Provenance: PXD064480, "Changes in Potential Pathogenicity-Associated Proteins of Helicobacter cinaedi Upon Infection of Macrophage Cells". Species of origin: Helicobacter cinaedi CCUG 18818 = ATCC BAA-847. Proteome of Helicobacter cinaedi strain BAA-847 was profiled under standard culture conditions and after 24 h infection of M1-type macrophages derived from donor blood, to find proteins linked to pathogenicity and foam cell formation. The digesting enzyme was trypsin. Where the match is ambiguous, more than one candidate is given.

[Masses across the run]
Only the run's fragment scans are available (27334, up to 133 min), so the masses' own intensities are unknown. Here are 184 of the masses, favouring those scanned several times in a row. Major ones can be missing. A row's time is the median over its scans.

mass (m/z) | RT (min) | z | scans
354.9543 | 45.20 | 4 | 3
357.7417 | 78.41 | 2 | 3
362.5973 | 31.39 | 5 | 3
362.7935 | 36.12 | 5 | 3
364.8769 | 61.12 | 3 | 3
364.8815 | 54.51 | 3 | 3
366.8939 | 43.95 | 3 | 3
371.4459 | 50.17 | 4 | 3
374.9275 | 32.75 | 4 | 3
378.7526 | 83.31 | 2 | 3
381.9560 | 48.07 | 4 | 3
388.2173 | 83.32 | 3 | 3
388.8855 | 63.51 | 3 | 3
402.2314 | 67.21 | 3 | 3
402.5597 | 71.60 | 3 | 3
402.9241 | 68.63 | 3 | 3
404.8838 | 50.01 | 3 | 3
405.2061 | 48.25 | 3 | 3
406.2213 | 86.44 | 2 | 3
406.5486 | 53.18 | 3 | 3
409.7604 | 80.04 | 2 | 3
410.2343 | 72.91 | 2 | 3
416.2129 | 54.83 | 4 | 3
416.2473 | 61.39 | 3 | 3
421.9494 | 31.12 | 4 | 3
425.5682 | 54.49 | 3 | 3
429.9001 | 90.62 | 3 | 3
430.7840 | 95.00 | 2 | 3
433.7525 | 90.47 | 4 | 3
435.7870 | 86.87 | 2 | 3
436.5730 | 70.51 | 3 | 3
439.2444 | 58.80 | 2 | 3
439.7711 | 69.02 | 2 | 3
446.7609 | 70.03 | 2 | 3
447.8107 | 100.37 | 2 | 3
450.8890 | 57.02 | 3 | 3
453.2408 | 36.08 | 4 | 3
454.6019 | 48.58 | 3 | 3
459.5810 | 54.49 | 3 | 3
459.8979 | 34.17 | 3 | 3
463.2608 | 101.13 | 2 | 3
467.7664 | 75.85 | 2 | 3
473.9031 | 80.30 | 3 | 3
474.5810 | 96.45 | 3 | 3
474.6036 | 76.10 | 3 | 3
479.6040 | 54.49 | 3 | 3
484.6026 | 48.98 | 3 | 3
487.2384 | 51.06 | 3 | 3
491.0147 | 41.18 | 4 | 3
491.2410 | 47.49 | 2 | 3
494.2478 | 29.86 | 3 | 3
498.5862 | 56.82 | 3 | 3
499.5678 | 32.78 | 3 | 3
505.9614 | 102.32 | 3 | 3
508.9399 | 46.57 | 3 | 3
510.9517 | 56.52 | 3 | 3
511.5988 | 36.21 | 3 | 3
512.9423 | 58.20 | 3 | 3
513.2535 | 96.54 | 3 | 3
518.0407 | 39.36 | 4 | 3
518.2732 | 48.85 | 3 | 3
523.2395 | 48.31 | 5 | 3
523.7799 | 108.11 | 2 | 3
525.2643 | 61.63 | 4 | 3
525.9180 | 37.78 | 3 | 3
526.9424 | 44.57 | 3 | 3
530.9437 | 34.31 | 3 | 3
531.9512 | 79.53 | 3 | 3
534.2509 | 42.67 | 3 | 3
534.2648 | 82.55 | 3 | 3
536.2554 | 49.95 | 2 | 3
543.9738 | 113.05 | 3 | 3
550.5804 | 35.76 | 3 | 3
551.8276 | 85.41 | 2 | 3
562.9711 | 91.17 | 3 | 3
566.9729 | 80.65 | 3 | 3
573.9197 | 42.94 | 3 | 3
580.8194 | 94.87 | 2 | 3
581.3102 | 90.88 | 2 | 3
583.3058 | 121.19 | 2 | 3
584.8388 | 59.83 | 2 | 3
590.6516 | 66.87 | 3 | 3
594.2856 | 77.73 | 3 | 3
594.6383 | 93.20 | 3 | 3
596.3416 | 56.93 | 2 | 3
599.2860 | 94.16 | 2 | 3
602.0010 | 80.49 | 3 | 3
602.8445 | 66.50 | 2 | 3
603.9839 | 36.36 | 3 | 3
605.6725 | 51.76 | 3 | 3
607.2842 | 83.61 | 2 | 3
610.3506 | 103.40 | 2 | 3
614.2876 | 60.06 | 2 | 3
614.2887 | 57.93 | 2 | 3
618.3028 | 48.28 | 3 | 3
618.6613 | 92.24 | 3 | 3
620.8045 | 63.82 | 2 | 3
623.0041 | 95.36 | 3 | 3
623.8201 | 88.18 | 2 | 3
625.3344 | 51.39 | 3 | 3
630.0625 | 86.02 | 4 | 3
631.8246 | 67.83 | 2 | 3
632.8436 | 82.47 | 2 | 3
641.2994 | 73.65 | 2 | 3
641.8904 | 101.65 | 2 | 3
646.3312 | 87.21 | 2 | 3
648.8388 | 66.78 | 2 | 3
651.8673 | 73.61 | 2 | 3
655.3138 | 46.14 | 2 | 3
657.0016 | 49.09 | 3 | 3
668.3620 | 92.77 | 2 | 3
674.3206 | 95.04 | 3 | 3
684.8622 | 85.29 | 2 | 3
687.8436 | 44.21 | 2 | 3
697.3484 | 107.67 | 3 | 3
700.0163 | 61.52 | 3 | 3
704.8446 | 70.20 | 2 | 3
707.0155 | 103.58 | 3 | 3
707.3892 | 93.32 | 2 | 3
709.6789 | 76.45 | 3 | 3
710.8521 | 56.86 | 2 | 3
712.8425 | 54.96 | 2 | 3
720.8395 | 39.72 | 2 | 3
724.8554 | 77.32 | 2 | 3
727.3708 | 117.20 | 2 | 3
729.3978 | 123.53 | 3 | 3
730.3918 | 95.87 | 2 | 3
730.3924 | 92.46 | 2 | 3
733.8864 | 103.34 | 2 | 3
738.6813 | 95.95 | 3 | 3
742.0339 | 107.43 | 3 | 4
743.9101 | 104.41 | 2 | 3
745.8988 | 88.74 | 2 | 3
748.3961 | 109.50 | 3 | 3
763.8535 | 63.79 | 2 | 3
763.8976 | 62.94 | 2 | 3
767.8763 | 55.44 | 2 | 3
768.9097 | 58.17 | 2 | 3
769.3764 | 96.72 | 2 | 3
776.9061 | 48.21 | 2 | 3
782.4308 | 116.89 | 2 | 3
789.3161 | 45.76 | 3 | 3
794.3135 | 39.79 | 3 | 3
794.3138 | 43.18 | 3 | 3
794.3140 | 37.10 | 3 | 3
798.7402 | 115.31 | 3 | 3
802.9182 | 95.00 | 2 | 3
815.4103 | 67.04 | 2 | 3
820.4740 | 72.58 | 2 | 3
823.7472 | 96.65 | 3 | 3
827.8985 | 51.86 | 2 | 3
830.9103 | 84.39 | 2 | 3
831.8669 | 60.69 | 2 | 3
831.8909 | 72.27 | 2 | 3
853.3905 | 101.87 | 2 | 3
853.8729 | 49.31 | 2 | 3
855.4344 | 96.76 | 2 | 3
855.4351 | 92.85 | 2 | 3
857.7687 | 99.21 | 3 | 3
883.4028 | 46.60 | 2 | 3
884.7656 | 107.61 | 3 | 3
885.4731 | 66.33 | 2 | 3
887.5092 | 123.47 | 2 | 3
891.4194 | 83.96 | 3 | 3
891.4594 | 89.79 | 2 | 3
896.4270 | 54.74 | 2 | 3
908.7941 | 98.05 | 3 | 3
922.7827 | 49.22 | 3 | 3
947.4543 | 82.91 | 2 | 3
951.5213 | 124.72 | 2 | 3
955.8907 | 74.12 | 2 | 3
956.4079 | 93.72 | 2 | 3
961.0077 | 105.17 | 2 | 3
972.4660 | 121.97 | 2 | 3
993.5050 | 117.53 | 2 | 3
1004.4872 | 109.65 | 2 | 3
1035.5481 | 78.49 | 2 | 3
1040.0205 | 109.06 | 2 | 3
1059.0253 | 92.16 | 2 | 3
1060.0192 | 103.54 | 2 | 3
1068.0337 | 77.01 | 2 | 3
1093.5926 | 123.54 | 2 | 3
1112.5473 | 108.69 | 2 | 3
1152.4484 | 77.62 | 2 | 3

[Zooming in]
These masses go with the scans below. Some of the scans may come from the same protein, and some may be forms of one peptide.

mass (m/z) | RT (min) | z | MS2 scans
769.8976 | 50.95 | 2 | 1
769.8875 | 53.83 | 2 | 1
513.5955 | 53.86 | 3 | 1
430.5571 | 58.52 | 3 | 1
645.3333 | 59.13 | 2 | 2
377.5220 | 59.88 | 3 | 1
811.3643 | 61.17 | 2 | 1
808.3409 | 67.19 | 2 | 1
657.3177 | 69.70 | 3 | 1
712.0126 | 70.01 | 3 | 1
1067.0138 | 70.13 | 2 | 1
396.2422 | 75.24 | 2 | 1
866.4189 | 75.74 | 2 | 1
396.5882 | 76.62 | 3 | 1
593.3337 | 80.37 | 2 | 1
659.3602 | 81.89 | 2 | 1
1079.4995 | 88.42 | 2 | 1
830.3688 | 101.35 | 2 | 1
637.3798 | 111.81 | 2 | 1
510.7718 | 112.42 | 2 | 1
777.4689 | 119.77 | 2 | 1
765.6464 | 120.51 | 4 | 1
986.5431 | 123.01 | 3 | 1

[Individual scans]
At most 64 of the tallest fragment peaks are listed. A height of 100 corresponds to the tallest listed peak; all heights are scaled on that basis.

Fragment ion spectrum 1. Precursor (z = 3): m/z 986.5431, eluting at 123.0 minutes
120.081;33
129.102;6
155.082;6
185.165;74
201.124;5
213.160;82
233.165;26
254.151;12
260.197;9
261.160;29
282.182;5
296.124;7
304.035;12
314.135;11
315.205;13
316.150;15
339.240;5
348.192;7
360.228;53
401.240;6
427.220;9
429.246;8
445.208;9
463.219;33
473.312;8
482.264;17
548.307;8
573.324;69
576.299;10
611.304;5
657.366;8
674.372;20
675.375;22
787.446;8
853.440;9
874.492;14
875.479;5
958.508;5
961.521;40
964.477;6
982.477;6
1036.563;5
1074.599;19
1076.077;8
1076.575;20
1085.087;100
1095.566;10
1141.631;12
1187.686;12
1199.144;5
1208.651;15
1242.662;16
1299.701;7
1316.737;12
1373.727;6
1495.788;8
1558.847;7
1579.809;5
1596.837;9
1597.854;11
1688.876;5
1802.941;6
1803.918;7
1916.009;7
Leading candidate: VIFLSDIPGVLDENKELISSLTPSEIK picked at isotope +1
Confidence: 0.99
Alternatives: none in contention
Source protein: Acetylglutamate kinase (argB, A0AAI8QHP4)
Explained peaks: imm F (120.08), y1-H2O (129.10), PG internal (155.08), a2 (185.17), LS internal (201.12), b2 (213.16), IF-CO internal (233.17), PGV internal (254.15), y2 (260.20), IF internal (261.16), PSE-H2O internal (296.12), PSE internal (314.14), LSD internal (316.15), FLS internal (348.19), b3 (360.23), LISS internal (401.24), PSEI internal (427.22), FLSD internal (463.22), b4 (473.31), PGVLD internal (482.26), y5 (573.32), PGVLDE internal (611.30), b6-H2O (657.37), y6 (674.37), b6 (675.38), y7 (787.45), y8 (874.49), y17^2 (958.51), y9 (961.52), y19^2 (1036.56), y10 (1074.60), y20-H2O^2 (1076.08), b20-H2O^2 (1076.58), y20^2 (1085.09), y21^2 (1141.63), y11 (1187.69), y22^2 (1199.14), y23^2 (1242.66), y12-NH3 (1299.70), y12 (1316.74), b14-NH3 (1495.79), y14 (1558.85), y16 (1802.94), y17 (1916.01)

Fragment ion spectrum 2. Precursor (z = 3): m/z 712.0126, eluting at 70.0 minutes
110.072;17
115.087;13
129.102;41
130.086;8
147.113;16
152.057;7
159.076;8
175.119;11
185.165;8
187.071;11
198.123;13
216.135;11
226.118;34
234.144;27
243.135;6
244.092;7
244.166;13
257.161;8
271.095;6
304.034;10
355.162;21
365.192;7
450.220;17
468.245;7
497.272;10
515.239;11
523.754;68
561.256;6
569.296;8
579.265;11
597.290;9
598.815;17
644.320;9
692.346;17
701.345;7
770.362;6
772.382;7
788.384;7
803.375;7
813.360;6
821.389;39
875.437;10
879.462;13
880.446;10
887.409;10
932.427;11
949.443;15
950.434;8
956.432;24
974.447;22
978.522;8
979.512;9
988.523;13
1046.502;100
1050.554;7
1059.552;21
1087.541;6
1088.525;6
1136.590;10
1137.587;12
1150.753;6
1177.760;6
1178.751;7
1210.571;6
Leading candidate: ADSKIEQDSIPQELESESK picked at isotope +1
Confidence: 0.99
Alternatives: none in contention
Source protein: Lipoprotein (HCBAA847_1156, A0AAI8MML7)
Explained peaks: y1-H2O (129.10), y1-NH3 (130.09), y1 (147.11), a2 (159.08), b2 (187.07), PQ-CO internal (198.12), y2-H2O (216.14), PQ internal (226.12), y2 (234.14), IE internal (243.14), QD internal (244.09), PQE internal (355.16), y4 (450.22), IPQE internal (468.25), b5-H2O (497.27), y9-NH3^2 (515.24), y9^2 (523.75), y5-H2O (561.26), y5 (579.27), PQELE internal (597.29), b6 (644.32), y6 (692.35), b7 (772.38), y7-H2O (803.38), y7 (821.39), b8 (887.41), y8-NH3 (932.43), y8 (949.44), b17^2 (950.43), b9-H2O (956.43), b9 (974.45), y9 (1046.50)

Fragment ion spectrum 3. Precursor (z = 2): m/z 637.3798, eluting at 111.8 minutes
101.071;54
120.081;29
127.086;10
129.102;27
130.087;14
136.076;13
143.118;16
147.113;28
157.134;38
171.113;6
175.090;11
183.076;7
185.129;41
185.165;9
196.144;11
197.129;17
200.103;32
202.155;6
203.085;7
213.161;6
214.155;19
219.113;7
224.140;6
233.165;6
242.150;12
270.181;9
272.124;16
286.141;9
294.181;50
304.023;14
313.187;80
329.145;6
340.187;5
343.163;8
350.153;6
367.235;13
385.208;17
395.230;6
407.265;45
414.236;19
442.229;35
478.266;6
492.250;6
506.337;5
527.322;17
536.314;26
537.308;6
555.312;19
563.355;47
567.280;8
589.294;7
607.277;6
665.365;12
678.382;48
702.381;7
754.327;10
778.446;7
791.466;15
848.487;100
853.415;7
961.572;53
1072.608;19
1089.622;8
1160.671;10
Leading candidate: IAQLGIDGVIFK
Confidence: 0.99
Alternatives: none in contention
Source protein: Indole-3-glycerol-phosphate synthase (HCCG_02137, A0ABN0BD50)
Explained peaks: imm Q (101.07), imm F (120.08), y1-H2O (129.10), y1-NH3 (130.09), LG-CO internal (143.12), y1 (147.11), a2 (157.13), LG internal (171.11), b2 (185.13), VI-CO internal (185.17), AQ internal (200.10), VI internal (213.16), QL-CO internal (214.16), QL internal (242.15), GVI internal (270.18), DGV internal (272.12), GID internal (286.14), y2 (294.18), b3 (313.19), GIDG internal (343.16), IDGV internal (385.21), y3 (407.27), y4 (506.34), y10-H2O^2 (536.31), y5 (563.36), y6 (678.38), y7 (791.47), y8 (848.49), y9 (961.57), y10-NH3 (1072.61), y10 (1089.62), y11 (1160.67)

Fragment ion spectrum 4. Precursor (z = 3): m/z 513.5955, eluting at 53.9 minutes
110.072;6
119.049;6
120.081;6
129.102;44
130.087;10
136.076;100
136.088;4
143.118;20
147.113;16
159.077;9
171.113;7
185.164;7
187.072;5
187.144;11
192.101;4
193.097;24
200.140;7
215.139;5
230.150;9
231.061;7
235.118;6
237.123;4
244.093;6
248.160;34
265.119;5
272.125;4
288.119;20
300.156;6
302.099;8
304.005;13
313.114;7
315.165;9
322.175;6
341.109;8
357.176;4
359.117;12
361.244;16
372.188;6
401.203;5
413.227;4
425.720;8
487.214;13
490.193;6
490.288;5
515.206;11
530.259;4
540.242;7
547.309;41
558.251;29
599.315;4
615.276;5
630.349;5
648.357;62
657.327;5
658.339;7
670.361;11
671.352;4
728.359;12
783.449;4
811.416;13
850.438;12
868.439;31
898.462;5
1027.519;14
Leading candidate: AKDN[+0.9840]GALGYTGEITK
Confidence: 0.95
Alternatives: none in contention
Source protein: Acetylglutamate kinase (argB, A0AAI8QHP4)
Explained peaks: y1-H2O (129.10), y1-NH3 (130.09), imm Y (136.08), LG-CO internal (143.12), y1 (147.11), TG internal (159.08), LG internal (171.11), GE internal (187.07), IT-CO internal (187.14), b2 (200.14), IT internal (215.14), y2-H2O (230.15), DN[+0.9840] internal (231.06), YT-CO internal (237.12), N[+0.9840]GA internal (244.09), y2 (248.16), YT internal (265.12), TGE internal (288.12), GEI internal (300.16), b3 (315.17), N[+0.9840]GAL internal (357.18), DN[+0.9840]GA internal (359.12), y3 (361.24), TGEI internal (401.20), y8-H2O^2 (425.72), b5 (487.21), y4 (490.29), a6 (530.26), b6-H2O (540.24), y5 (547.31), b6 (558.25), y6-H2O (630.35), y6 (648.36), b8 (728.36), y7 (811.42), y8-H2O (850.44), y8 (868.44)

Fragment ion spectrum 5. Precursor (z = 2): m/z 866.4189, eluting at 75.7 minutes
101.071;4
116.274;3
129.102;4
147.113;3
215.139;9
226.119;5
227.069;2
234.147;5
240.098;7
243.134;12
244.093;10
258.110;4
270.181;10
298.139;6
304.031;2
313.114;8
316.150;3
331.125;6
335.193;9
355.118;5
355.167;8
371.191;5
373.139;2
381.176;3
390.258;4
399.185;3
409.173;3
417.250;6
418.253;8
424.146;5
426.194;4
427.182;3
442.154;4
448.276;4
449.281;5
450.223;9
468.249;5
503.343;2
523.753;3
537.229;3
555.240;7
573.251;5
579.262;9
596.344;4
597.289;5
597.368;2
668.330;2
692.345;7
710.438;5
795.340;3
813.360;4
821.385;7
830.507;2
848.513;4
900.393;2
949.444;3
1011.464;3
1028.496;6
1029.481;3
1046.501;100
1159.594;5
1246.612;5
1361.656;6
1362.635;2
Leading candidate: IEQDSIPQELESESK
Confidence: 0.99
Alternatives: none in contention
Source protein: Lipoprotein (HCBAA847_1156, A0AAI8MML7)
Explained peaks: imm Q (101.07), y1-H2O (129.10), y1 (147.11), a2 (215.14), PQ internal (226.12), y2 (234.15), EQ-H2O internal (240.10), b2 (243.13), QD internal (244.09), EQ internal (258.11), DSI-H2O internal (298.14), QDS-H2O internal (313.11), DSI internal (316.15), QDS internal (331.13), b3 (371.19), y4 (450.22), y9^2 (523.75), b5-H2O (555.24), b5 (573.25), y5 (579.26), PQELE internal (597.29), b6-H2O (668.33), y6 (692.35), y7 (821.39), y8 (949.44), y9-H2O (1028.50), y9-NH3 (1029.48), y9 (1046.50), y10 (1159.59), y11 (1246.61), y12 (1361.66)

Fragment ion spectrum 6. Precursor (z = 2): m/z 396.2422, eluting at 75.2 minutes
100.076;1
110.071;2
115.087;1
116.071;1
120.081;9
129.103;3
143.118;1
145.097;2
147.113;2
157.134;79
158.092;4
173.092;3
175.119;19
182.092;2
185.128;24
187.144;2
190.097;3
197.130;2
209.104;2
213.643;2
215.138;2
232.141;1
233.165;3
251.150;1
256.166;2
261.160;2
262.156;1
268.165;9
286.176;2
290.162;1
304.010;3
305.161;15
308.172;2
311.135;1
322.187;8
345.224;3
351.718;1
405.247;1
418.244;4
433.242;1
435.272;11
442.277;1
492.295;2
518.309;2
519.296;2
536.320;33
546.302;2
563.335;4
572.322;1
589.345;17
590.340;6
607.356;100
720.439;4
Leading candidate: ALATLFR
Confidence: 0.99
Alternatives: none in contention
Source protein: Uncharacterized protein (HCBAA847_2359, A0AAI8MQG5)
Explained peaks: imm F (120.08), AT-CO internal (145.10), a2 (157.13), y1-NH3 (158.09), AT internal (173.09), y1 (175.12), b2 (185.13), TL-CO internal (187.14), TL-H2O internal (197.13), TL internal (215.14), LF-CO internal (233.17), b3 (256.17), LF internal (261.16), LAT-H2O internal (268.17), LAT internal (286.18), y2-NH3 (305.16), y2 (322.19), y6-H2O^2 (351.72), y3-NH3 (418.24), ATLF internal (433.24), y3 (435.27), y4-H2O (518.31), y4-NH3 (519.30), y4 (536.32), y5-H2O (589.35), y5 (607.36), y6 (720.44)

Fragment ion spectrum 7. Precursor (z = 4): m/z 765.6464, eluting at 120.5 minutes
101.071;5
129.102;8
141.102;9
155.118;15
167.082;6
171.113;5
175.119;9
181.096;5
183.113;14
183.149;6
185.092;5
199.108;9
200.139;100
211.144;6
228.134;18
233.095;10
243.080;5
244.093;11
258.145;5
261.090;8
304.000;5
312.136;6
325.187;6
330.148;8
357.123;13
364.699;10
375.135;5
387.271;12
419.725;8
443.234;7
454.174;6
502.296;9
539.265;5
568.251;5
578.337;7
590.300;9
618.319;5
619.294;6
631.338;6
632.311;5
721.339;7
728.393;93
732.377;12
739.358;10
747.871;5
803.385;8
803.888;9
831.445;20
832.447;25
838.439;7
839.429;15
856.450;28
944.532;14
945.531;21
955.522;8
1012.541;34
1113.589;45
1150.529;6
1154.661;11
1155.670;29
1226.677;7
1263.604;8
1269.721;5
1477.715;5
Leading candidate: no peptide assigned

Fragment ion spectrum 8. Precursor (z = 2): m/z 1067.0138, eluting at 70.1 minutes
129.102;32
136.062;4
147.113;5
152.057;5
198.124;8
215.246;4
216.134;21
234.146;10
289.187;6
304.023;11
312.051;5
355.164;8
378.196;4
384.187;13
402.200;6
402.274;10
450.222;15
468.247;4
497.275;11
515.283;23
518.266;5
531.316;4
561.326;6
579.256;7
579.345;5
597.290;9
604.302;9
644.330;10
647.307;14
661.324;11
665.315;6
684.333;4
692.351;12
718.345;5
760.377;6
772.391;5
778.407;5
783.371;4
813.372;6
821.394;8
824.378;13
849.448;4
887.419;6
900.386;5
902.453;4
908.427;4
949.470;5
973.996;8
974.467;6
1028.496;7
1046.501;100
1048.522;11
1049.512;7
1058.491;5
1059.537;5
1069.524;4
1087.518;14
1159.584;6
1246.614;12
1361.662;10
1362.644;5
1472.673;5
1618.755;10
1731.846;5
Against scan 5, the neutral mass is about 401.19 Da heavier. Shared peaks include that scan's y4, y5, y6, y7, y9, y10, y11 and y12. Shifted by that mass: that scan's b2 to 644.33 (b6 here), b3 to 772.39 (b7 here).
Leading candidate: ADSKIEQDSIPQELESESK
Confidence: 0.99
Alternatives: none in contention
Source protein: Lipoprotein (HCBAA847_1156, A0AAI8MML7)
Explained peaks: y1-H2O (129.10), y1 (147.11), y2-H2O (216.13), y2 (234.15), PQE internal (355.16), b4-H2O (384.19), b4 (402.20), y4 (450.22), IPQE internal (468.25), b5-H2O (497.28), b5 (515.28), y5 (579.26), PQELE internal (597.29), b6 (644.33), y6 (692.35), b7 (772.39), y7 (821.39), b8 (887.42), y8 (949.47), y17^2 (974.00), b9 (974.47), y9-H2O (1028.50), y9 (1046.50), prec-NH3^2 (1058.49), a10 (1059.54), b10-H2O (1069.52), b10 (1087.52), y10 (1159.58), y11 (1246.61), y12 (1361.66), y13-NH3 (1472.67), y14 (1618.76), y15 (1731.85)

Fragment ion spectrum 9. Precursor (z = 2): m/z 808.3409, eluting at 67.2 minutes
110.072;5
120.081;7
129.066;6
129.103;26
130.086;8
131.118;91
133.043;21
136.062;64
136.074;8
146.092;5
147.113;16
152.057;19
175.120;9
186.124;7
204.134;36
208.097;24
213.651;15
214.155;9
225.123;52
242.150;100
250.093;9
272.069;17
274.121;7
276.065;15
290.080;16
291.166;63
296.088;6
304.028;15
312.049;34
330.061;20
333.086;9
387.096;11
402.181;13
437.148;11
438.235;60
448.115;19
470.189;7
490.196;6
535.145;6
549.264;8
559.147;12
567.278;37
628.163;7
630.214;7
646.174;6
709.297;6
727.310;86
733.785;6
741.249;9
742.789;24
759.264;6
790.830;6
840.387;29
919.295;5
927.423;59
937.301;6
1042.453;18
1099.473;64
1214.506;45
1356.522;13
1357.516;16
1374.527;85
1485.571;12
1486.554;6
Leading candidate: LQC[+57.0215]DGDSLC[+57.0215]EFSGK
Confidence: 0.99
Alternatives: none in contention
Source protein: YlxR domain-containing protein (HCBAA847_0077, A0AAI8MH28)
Explained peaks: imm F (120.08), y1-H2O (129.10), y1-NH3 (130.09), imm C(cam) (133.04), y1 (147.11), y2-H2O (186.12), y2 (204.13), a2 (214.16), b2-NH3 (225.12), b2 (242.15), C[+57.0215]E-H2O internal (272.07), LC[+57.0215] internal (274.12), C[+57.0215]D internal (276.07), C[+57.0215]E internal (290.08), y3 (291.17), C[+57.0215]DG internal (333.09), b3 (402.18), C[+57.0215]EF internal (437.15), y4 (438.24), C[+57.0215]DGD internal (448.12), SLC[+57.0215]E internal (490.20), y5-H2O (549.26), y5 (567.28), y6-H2O (709.30), y6 (727.31), y13-H2O^2 (742.79), b7-NH3 (759.26), y7 (840.39), y8 (927.42), y9 (1042.45), y10 (1099.47), y11 (1214.51), y12-H2O (1356.52), y12-NH3 (1357.52), y12 (1374.53), y13-NH3 (1485.57)

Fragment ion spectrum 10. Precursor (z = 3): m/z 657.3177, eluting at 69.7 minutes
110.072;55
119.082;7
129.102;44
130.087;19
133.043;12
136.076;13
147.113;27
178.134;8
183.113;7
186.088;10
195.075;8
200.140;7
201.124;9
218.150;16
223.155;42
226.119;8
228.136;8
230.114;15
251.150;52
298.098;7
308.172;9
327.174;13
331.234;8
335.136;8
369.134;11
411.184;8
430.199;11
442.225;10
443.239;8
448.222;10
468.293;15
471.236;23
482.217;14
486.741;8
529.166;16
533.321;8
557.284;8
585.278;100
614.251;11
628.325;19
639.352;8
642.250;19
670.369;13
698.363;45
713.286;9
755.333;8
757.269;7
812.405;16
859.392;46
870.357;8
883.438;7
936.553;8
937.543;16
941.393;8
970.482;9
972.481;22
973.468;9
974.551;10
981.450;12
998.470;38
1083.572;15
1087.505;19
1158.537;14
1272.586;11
Leading candidate: HLGYNINADLC[+57.0215]AC[+57.0215]HIAK
Confidence: 0.99
Alternatives: none in contention
Source protein: Acetylglutamate kinase (argB, A0AAI8QHP4)
Explained peaks: imm H (110.07), y1-H2O (129.10), y1-NH3 (130.09), imm C(cam) (133.04), imm Y (136.08), y1 (147.11), NA internal (186.09), y2-H2O (200.14), y2-NH3 (201.12), y2 (218.15), a2 (223.16), NI internal (228.14), b2 (251.15), C[+57.0215]H internal (298.10), b3 (308.17), y3 (331.23), GYN internal (335.14), AC[+57.0215]H internal (369.13), C[+57.0215]HI internal (411.18), y7^2 (430.20), b8^2 (442.23), a4 (443.24), LGYN internal (448.22), y4 (468.29), b4 (471.24), AC[+57.0215]HI internal (482.22), y8^2 (486.74), C[+57.0215]AC[+57.0215]H internal (529.17), a5 (557.28), b5 (585.28), y5 (628.33), a6 (670.37), b6 (698.36), b7 (812.41), y7 (859.39), b8 (883.44), y8 (972.48), b9-NH3 (981.45), b9 (998.47), y9 (1087.51), y10 (1158.54), y11 (1272.59)

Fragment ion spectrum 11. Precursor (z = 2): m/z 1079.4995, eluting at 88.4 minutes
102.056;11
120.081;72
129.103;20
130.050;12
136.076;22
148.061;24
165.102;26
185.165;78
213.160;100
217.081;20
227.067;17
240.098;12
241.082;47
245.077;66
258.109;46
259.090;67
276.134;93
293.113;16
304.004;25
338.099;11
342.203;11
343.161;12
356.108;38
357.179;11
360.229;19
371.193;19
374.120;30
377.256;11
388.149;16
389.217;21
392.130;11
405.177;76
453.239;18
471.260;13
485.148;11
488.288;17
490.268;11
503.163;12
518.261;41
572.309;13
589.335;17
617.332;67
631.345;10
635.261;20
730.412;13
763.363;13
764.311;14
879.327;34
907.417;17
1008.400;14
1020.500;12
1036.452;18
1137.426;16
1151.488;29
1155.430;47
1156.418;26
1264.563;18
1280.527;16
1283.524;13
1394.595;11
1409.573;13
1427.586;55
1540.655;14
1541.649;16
Leading candidate: VLFQEIGSKPSASYEEDEE picked at isotope +1
Confidence: 0.99
Alternatives: none in contention
Source protein: Lipoprotein (HCBAA847_1156, A0AAI8MML7)
Explained peaks: imm E (102.06), imm F (120.08), y1-H2O (130.05), imm Y (136.08), y1 (148.06), a2 (185.17), b2 (213.16), ED-CO internal (217.08), ED-H2O internal (227.07), QE-H2O internal (240.10), ED internal (245.08), QE internal (258.11), y2-H2O (259.09), FQ internal (276.13), YE internal (293.11), PSAS internal (343.16), b3 (360.23), QEI internal (371.19), y3-H2O (374.12), LFQ internal (389.22), y3 (392.13), FQE internal (405.18), b4-NH3 (471.26), b4 (488.29), y4-H2O (503.16), LFQE internal (518.26), a5 (589.34), b5 (617.33), b6 (730.41), y10-H2O (1137.43), y10 (1155.43), y11 (1283.52), y13-H2O (1409.57), y13 (1427.59), y14 (1540.66), y14 isotope (1541.65)

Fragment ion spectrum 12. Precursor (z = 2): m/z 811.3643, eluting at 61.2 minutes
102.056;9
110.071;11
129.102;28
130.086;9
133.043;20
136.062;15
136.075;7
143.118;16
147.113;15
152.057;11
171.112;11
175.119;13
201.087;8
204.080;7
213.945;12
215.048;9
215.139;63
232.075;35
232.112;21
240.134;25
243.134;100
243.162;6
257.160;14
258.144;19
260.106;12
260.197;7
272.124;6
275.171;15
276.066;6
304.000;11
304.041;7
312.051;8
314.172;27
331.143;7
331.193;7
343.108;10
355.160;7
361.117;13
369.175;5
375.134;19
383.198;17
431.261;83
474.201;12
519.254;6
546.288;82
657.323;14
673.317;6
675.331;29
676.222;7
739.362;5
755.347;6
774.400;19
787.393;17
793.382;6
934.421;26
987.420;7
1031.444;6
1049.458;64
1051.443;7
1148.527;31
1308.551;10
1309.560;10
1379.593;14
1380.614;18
Leading candidate: LEAC[+57.0215]VDC[+57.0215]VEN[+0.9840]GVQK
Confidence: 0.99
Alternatives: none in contention
Source protein: Acetylglutamate kinase (argB, A0AAI8QHP4)
Explained peaks: imm E (102.06), y1-H2O (129.10), y1-NH3 (130.09), imm C(cam) (133.04), y1 (147.11), EA internal (201.09), AC[+57.0215]-CO internal (204.08), a2 (215.14), AC[+57.0215] internal (232.08), C[+57.0215]V-CO internal (232.11), b2 (243.13), y2-H2O (257.16), y2-NH3 (258.14), C[+57.0215]V internal (260.11), N[+0.9840]GV internal (272.12), y2 (275.17), DC[+57.0215] internal (276.07), b3 (314.17), AC[+57.0215]V internal (331.14), EAC[+57.0215]-H2O internal (343.11), EAC[+57.0215] internal (361.12), C[+57.0215]VD internal (375.13), y4 (431.26), b4 (474.20), y5 (546.29), y6-H2O (657.32), y6 (675.33), y7 (774.40), y8 (934.42), y9-H2O (1031.44), y9 (1049.46), y10 (1148.53), y11 (1308.55), y11 isotope (1309.56), y12 (1379.59)

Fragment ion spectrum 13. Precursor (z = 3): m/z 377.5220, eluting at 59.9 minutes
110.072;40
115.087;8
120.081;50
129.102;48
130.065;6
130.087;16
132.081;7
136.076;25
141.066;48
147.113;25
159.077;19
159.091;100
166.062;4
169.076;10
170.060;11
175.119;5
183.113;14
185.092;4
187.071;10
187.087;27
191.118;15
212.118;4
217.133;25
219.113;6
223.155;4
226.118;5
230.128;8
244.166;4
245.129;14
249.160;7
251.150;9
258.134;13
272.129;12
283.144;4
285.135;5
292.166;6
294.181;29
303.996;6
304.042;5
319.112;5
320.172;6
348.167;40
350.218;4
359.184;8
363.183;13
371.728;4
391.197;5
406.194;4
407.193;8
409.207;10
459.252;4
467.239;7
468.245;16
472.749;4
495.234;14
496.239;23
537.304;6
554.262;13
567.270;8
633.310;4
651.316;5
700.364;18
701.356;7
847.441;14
Leading candidate: ADPFYKDFK
Confidence: 0.99
Alternatives: none in contention
Source protein: Lipoprotein (HCBAA847_1156, A0AAI8MML7)
Explained peaks: imm F (120.08), y1-H2O (129.10), y1-NH3 (130.09), imm Y (136.08), y1 (147.11), a2 (159.08), b2 (187.07), y2 (294.18), y3-H2O (391.20), YKD internal (407.19), y3 (409.21), y7^2 (472.75), y4 (537.30), FYKD internal (554.26), PFYKD internal (651.32), y5 (700.36), y6 (847.44)

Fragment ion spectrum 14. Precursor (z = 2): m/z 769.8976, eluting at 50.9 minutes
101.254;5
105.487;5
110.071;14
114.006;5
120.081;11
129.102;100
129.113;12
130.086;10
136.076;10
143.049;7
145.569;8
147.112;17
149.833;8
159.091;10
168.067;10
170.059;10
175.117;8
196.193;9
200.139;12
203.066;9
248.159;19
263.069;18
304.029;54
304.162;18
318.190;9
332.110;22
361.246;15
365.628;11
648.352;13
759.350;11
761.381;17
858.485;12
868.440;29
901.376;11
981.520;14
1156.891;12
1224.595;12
Leading candidate: AKDNGALGYTGEITK picked at isotope +1
Confidence: 0.95
Alternatives: none in contention
Source protein: Acetylglutamate kinase (argB, A0AAI8QHP4)
Explained peaks: y1-H2O (129.10), y1-NH3 (130.09), imm Y (136.08), y1 (147.11), b2 (200.14), y2 (248.16), y3 (361.25), y6 (648.35), y8 (868.44), y9 (981.52)

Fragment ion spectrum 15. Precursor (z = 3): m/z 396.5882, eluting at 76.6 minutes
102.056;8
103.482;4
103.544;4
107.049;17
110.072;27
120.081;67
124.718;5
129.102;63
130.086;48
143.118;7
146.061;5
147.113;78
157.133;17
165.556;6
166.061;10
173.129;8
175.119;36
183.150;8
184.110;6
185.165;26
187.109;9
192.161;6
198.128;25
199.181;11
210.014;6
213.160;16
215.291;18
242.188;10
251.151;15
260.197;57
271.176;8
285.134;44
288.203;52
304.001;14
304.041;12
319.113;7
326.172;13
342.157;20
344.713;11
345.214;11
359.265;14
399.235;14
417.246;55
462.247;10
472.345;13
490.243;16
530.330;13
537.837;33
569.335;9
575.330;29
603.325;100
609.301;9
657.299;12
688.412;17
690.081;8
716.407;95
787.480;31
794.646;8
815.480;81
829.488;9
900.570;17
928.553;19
Leading candidate: IFRGEIIVIK
Confidence: 0.99
Alternatives: none in contention
Source protein: Acetylglutamate kinase (argB, A0AAI8QHP4)
Explained peaks: imm E (102.06), imm F (120.08), y1-H2O (129.10), y1-NH3 (130.09), y1 (147.11), y2-H2O (242.19), y2 (260.20), y3 (359.27), y4 (472.35), FRGE internal (490.24), y9^2 (537.84), a5 (575.33), b5 (603.33), a6 (688.41), b6 (716.41), b7 (829.49), a8 (900.57), b8 (928.55)
Probably mixed in: FHGLSDIELR/3 at m/z 396.21, with y1 (175.12), b2 (285.13), y2 (288.20), b3 (342.16), y3 (417.25), y4 (530.33), b6 (657.30)

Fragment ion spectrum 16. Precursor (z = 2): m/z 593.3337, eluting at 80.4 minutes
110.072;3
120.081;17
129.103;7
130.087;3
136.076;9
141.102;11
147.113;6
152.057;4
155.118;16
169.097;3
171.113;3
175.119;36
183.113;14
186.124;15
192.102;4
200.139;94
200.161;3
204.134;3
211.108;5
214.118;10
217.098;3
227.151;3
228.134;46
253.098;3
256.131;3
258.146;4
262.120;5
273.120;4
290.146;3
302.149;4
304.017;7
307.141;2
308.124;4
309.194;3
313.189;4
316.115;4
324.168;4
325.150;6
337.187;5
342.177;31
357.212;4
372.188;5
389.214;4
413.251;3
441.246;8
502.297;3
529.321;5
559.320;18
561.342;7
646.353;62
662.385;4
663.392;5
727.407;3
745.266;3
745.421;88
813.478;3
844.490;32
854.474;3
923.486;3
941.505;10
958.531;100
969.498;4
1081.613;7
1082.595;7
Leading candidate: NINVVSGIVDR
Confidence: 0.99
Alternatives: none in contention
Source protein: Cytochrome C (HCBAA847_0882, A0AAI8MLX1)
Explained peaks: GI internal (171.11), y1 (175.12), NV-CO internal (186.12), a2 (200.14), b2-NH3 (211.11), NV internal (214.12), b2 (228.13), SGI internal (258.15), y2-NH3 (273.12), y2 (290.15), NVV internal (313.19), b3-H2O (324.17), b3-NH3 (325.15), b3 (342.18), VSGI internal (357.21), y3-NH3 (372.19), y3 (389.21), a4 (413.25), b4 (441.25), y4 (502.30), y5 (559.32), y6 (646.35), y7-H2O (727.41), y7 (745.42), y8 (844.49), y9-NH3 (941.51), y9 (958.53)

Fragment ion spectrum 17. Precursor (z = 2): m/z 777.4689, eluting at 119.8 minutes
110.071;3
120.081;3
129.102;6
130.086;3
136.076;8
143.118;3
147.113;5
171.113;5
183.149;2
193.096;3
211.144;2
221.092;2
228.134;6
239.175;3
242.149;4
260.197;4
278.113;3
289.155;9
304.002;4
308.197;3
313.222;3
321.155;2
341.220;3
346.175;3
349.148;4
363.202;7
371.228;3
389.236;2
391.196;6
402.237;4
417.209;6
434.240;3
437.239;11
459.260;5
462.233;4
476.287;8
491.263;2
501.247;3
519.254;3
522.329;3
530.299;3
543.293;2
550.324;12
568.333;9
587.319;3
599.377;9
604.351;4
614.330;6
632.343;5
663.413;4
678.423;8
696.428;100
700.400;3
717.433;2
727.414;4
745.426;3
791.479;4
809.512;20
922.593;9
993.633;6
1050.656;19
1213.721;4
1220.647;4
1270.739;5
Leading candidate: LGLGYGAILPPLELK
Confidence: 0.99
Alternatives: none in contention
Source protein: Uncharacterized protein (HCBAA847_1553, A0AAI8MNC5)
Explained peaks: y1-H2O (129.10), y1-NH3 (130.09), imm Y (136.08), a2 (143.12), y1 (147.11), b2 (171.11), LP-CO internal (183.15), GY-CO internal (193.10), LP internal (211.14), GY internal (221.09), GLG internal (228.13), GAI internal (242.15), y2 (260.20), GYG internal (278.11), LPP internal (308.20), a4 (313.22), b4 (341.22), GYGA internal (349.15), y3-H2O (371.23), y3 (389.24), GLGY internal (391.20), PPLE internal (437.24), b6-H2O (543.29), PPLEL internal (550.32), y5 (599.38), b7-H2O (614.33), b7 (632.34), y6-H2O (678.42), y6 (696.43), a8 (717.43), b8-H2O (727.41), b8 (745.43), y7 (809.51), y8 (922.59), y9 (993.63), y10 (1050.66), y11 (1213.72), y12 (1270.74)

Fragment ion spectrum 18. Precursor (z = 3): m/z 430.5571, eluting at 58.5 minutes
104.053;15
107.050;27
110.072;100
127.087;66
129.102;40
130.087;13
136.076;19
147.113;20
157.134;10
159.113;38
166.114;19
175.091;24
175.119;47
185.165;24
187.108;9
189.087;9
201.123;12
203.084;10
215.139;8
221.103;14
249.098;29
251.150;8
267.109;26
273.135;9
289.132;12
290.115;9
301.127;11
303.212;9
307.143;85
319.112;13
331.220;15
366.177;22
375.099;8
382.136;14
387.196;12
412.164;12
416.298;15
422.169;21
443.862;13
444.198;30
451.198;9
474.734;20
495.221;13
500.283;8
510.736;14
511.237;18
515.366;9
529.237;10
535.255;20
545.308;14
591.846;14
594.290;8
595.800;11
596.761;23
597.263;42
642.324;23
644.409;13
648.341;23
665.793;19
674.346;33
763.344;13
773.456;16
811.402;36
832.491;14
Leading candidate: IVEHYLLDC[+57.0215]K
Confidence: 0.99
Alternatives: none in contention
Source protein: Indole-3-glycerol-phosphate synthase (HCCG_02137, A0ABN0BD50)
Explained peaks: imm H (110.07), y1-H2O (129.10), y1-NH3 (130.09), imm Y (136.08), y1 (147.11), a2 (185.17), y2-H2O (289.13), y2-NH3 (290.12), y2 (307.14), VEH internal (366.18), y3 (422.17), y7^2 (474.73), VEHY internal (529.24), y4 (535.26), b5 (642.32), y5 (648.34), y6 (811.40)

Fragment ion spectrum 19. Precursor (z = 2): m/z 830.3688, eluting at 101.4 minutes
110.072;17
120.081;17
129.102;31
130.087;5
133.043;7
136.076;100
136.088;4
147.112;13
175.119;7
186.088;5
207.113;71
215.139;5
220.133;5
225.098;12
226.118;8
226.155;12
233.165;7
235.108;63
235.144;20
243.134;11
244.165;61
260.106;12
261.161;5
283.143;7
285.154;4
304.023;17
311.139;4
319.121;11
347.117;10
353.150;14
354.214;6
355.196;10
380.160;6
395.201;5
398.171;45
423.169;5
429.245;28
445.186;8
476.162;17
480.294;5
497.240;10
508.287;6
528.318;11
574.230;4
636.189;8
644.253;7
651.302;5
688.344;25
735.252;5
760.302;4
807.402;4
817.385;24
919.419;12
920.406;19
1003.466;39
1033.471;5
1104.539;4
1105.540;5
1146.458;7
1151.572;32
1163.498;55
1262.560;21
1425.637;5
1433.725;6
Leading candidate: SFYVC[+57.0215]WEC[+57.0215]VGQPK
Confidence: 0.99
Alternatives: none in contention
Source protein: YlxR domain-containing protein (HCBAA847_0077, A0AAI8MH28)
Explained peaks: imm F (120.08), y1-H2O (129.10), y1-NH3 (130.09), imm C(cam) (133.04), imm Y (136.08), y1 (147.11), GQ internal (186.09), a2 (207.11), QP internal (226.12), y2-H2O (226.16), b2 (235.11), y2 (244.17), VC[+57.0215] internal (260.11), FY-CO internal (283.14), VGQ internal (285.15), FY internal (311.14), C[+57.0215]W-CO internal (319.12), C[+57.0215]W internal (347.12), y3-H2O (354.21), y3-NH3 (355.20), b3-H2O (380.16), b3 (398.17), YVC[+57.0215] internal (423.17), y4 (429.25), C[+57.0215]VGQ internal (445.19), C[+57.0215]WE internal (476.16), b4 (497.24), y5 (528.32), C[+57.0215]WEC[+57.0215] internal (636.19), y6 (688.34), y7 (817.39), y8 (1003.47), y9-NH3 (1146.46), y9 (1163.50), y10 (1262.56), y11 (1425.64)

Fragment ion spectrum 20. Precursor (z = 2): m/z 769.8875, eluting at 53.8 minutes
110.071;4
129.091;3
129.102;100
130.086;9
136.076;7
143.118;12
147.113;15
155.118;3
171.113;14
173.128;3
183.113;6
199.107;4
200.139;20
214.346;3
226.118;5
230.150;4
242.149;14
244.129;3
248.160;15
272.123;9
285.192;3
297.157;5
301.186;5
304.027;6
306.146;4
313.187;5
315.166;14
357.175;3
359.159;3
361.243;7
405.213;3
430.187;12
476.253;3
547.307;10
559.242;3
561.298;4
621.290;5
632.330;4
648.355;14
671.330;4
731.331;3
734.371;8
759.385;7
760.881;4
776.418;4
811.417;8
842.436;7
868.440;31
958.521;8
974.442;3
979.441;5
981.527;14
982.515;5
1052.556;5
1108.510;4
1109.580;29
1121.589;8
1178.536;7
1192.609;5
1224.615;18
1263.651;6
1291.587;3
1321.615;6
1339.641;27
The same neutral mass as scan 4, in a different charge state and at about the same time. The peaks in common include that scan's b3, y1, y2, y3, y5, y6, y7 and y8.
Leading candidate: AKDN[+0.9840]GALGYTGEITK
Confidence: 0.99
Alternatives: none in contention
Source protein: Acetylglutamate kinase (argB, A0AAI8QHP4)
Explained peaks: y1-H2O (129.10), y1-NH3 (130.09), imm Y (136.08), LG-CO internal (143.12), y1 (147.11), LG internal (171.11), b2-NH3 (183.11), b2 (200.14), y2-H2O (230.15), GAL internal (242.15), KD internal (244.13), y2 (248.16), b3-H2O (297.16), b3 (315.17), N[+0.9840]GAL internal (357.18), KDN[+0.9840] internal (359.16), y3 (361.24), ALGY internal (405.21), b4 (430.19), y5 (547.31), y6 (648.36), b7 (671.33), y14^2 (734.37), prec-H2O^2 (760.88), y7 (811.42), y8 (868.44), y9 (981.53), y10 (1052.56), y11 (1109.58), b12 (1178.54), y12 (1224.62), y13-H2O (1321.62), y13 (1339.64)

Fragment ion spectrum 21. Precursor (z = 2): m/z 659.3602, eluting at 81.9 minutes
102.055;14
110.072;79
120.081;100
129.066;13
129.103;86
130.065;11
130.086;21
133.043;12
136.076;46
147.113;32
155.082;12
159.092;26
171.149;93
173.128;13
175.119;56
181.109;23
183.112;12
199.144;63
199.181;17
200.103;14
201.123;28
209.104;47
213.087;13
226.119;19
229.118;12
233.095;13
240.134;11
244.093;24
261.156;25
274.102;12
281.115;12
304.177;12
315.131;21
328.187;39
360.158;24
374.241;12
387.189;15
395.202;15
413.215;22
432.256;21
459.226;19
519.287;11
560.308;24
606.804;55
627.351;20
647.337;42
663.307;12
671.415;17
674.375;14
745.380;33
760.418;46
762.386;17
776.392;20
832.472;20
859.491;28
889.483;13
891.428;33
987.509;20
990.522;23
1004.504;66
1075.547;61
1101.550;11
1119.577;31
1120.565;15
Leading candidate: VVEMVLSGEINK
Confidence: 0.99
Alternatives: none in contention
Source protein: Acetylglutamate kinase (argB, A0AAI8QHP4)
Explained peaks: imm E (102.06), y1-H2O (129.10), y1-NH3 (130.09), y1 (147.11), a2 (171.15), b2 (199.14), y2 (261.16), SGE internal (274.10), b3 (328.19), VEM internal (360.16), y3 (374.24), LSGE internal (387.19), b4 (459.23), y5 (560.31), y6 (647.34), y7 (760.42), y8 (859.49), y9 (990.52), y10-H2O (1101.55), y10 (1119.58)

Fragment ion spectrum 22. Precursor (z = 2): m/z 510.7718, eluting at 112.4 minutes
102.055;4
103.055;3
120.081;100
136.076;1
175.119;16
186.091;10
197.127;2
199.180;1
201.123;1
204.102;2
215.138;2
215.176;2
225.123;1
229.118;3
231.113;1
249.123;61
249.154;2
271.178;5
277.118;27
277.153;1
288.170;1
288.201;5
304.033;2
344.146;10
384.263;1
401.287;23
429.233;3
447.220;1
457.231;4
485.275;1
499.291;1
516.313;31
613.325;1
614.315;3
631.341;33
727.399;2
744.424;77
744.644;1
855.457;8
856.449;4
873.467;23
Leading candidate: FELDDLIR
Confidence: 0.99
Alternatives: none in contention
Source protein: Uncharacterized protein (HCBAA847_2359, A0AAI8MQG5)
Explained peaks: imm E (102.06), imm F (120.08), y1 (175.12), LD-CO internal (201.12), LD internal (229.12), a2 (249.12), y2-NH3 (271.18), b2 (277.12), y2 (288.20), LDD internal (344.15), y3-NH3 (384.26), y3 (401.29), LDDL internal (457.23), y4-NH3 (499.29), y4 (516.31), y5-H2O (613.33), y5-NH3 (614.32), y5 (631.34), y6-NH3 (727.40), y6 (744.42), y7-H2O (855.46), y7-NH3 (856.45), y7 (873.47)

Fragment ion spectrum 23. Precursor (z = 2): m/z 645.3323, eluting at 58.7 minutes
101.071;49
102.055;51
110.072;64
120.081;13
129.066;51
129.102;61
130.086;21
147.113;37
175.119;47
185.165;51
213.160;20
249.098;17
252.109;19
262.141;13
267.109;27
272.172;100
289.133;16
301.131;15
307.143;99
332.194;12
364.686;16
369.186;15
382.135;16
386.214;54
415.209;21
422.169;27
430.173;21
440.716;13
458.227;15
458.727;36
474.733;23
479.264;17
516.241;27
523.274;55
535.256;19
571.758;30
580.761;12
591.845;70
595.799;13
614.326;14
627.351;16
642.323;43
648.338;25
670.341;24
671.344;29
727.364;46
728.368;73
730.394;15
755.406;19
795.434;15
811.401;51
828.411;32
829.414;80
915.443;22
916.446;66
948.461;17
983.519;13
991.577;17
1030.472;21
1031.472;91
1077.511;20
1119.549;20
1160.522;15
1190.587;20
The same neutral mass as scan 18, at another charge and at about the same time. Recurring here: that scan's b5, y1, y2, y3, y4, y5, y6 and y7^2.
Leading candidate: IVEHYLLDC[+57.0215]K
Confidence: 0.95
Alternatives: none in contention
Source protein: Indole-3-glycerol-phosphate synthase (HCCG_02137, A0ABN0BD50)
Explained peaks: imm E (102.06), imm H (110.07), y1-H2O (129.10), y1-NH3 (130.09), y1 (147.11), a2 (185.17), b2 (213.16), y2-H2O (289.13), y2 (307.14), y3 (422.17), EHY internal (430.17), y7^2 (474.73), b4 (479.26), y4 (535.26), a5 (614.33), b5 (642.32), y5 (648.34), b6 (755.41), y6 (811.40), y7 (948.46), b8 (983.52), y8 (1077.51)

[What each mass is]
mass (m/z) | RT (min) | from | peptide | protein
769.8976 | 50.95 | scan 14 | AKDNGALGYTGEITK picked at isotope +1 | argB
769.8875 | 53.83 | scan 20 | AKDN[+0.9840]GALGYTGEITK | argB
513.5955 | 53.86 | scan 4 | AKDN[+0.9840]GALGYTGEITK | argB
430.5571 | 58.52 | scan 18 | IVEHYLLDC[+57.0215]K | Indole-3-glycerol-phosphate synthase (A0ABN0BD50)
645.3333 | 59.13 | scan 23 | IVEHYLLDC[+57.0215]K | Indole-3-glycerol-phosphate synthase (A0ABN0BD50)
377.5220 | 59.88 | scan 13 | ADPFYKDFK | Lipoprotein (A0AAI8MML7)
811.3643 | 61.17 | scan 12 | LEAC[+57.0215]VDC[+57.0215]VEN[+0.9840]GVQK | argB
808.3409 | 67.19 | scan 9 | LQC[+57.0215]DGDSLC[+57.0215]EFSGK | YlxR domain-containing protein (A0AAI8MH28)
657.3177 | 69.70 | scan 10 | HLGYNINADLC[+57.0215]AC[+57.0215]HIAK | argB
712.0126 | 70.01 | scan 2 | ADSKIEQDSIPQELESESK picked at isotope +1 | Lipoprotein (A0AAI8MML7)
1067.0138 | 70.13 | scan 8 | ADSKIEQDSIPQELESESK | Lipoprotein (A0AAI8MML7)
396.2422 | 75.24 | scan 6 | ALATLFR | Uncharacterized protein (A0AAI8MQG5)
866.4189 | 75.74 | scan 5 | IEQDSIPQELESESK | Lipoprotein (A0AAI8MML7)
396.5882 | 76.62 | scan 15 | IFRGEIIVIK | argB
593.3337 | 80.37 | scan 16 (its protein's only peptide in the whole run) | NINVVSGIVDR | Cytochrome C (A0AAI8MLX1) (rests on one peptide)
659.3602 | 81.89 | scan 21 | VVEMVLSGEINK | argB
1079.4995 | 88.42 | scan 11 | VLFQEIGSKPSASYEEDEE picked at isotope +1 | Lipoprotein (A0AAI8MML7)
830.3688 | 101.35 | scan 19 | SFYVC[+57.0215]WEC[+57.0215]VGQPK | YlxR domain-containing protein (A0AAI8MH28)
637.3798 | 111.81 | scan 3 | IAQLGIDGVIFK | Indole-3-glycerol-phosphate synthase (A0ABN0BD50)
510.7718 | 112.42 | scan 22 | FELDDLIR | Uncharacterized protein (A0AAI8MQG5)
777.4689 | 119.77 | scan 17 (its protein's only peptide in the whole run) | LGLGYGAILPPLELK | Uncharacterized protein (A0AAI8MNC5) (rests on one peptide)
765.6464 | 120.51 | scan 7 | unknown | -
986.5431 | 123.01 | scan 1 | VIFLSDIPGVLDENKELISSLTPSEIK picked at isotope +1 | argB

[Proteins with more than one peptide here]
- Scans 1, 4, 10, 12, 14, 15, 20 and 21: 6 peptides of Acetylglutamate kinase (argB, A0AAI8QHP4). These scans cover residues 20-29, 95-106, 134-148, 177-193, 200-226 and 242-255 of its 290 residues.
- Scans 2, 5, 8, 11 and 13: 4 peptides of Lipoprotein (HCBAA847_1156, A0AAI8MML7). These scans cover residues 34-61 and 64-82 of its 82 residues.
- Scans 3, 18 and 23: 2 peptides of Indole-3-glycerol-phosphate synthase (HCCG_02137, A0ABN0BD50). These scans cover residues 93-102 and 116-127 of its 133 residues.
- Scans 6 and 22: 2 peptides of Uncharacterized protein (HCBAA847_2359, A0AAI8MQG5). These scans cover residues 14-20 and 24-31 of its 619 residues.
- Scans 9 and 19: 2 peptides of YlxR domain-containing protein (HCBAA847_0077, A0AAI8MH28). These scans cover residues 25-38 and 41-53 of its 85 residues.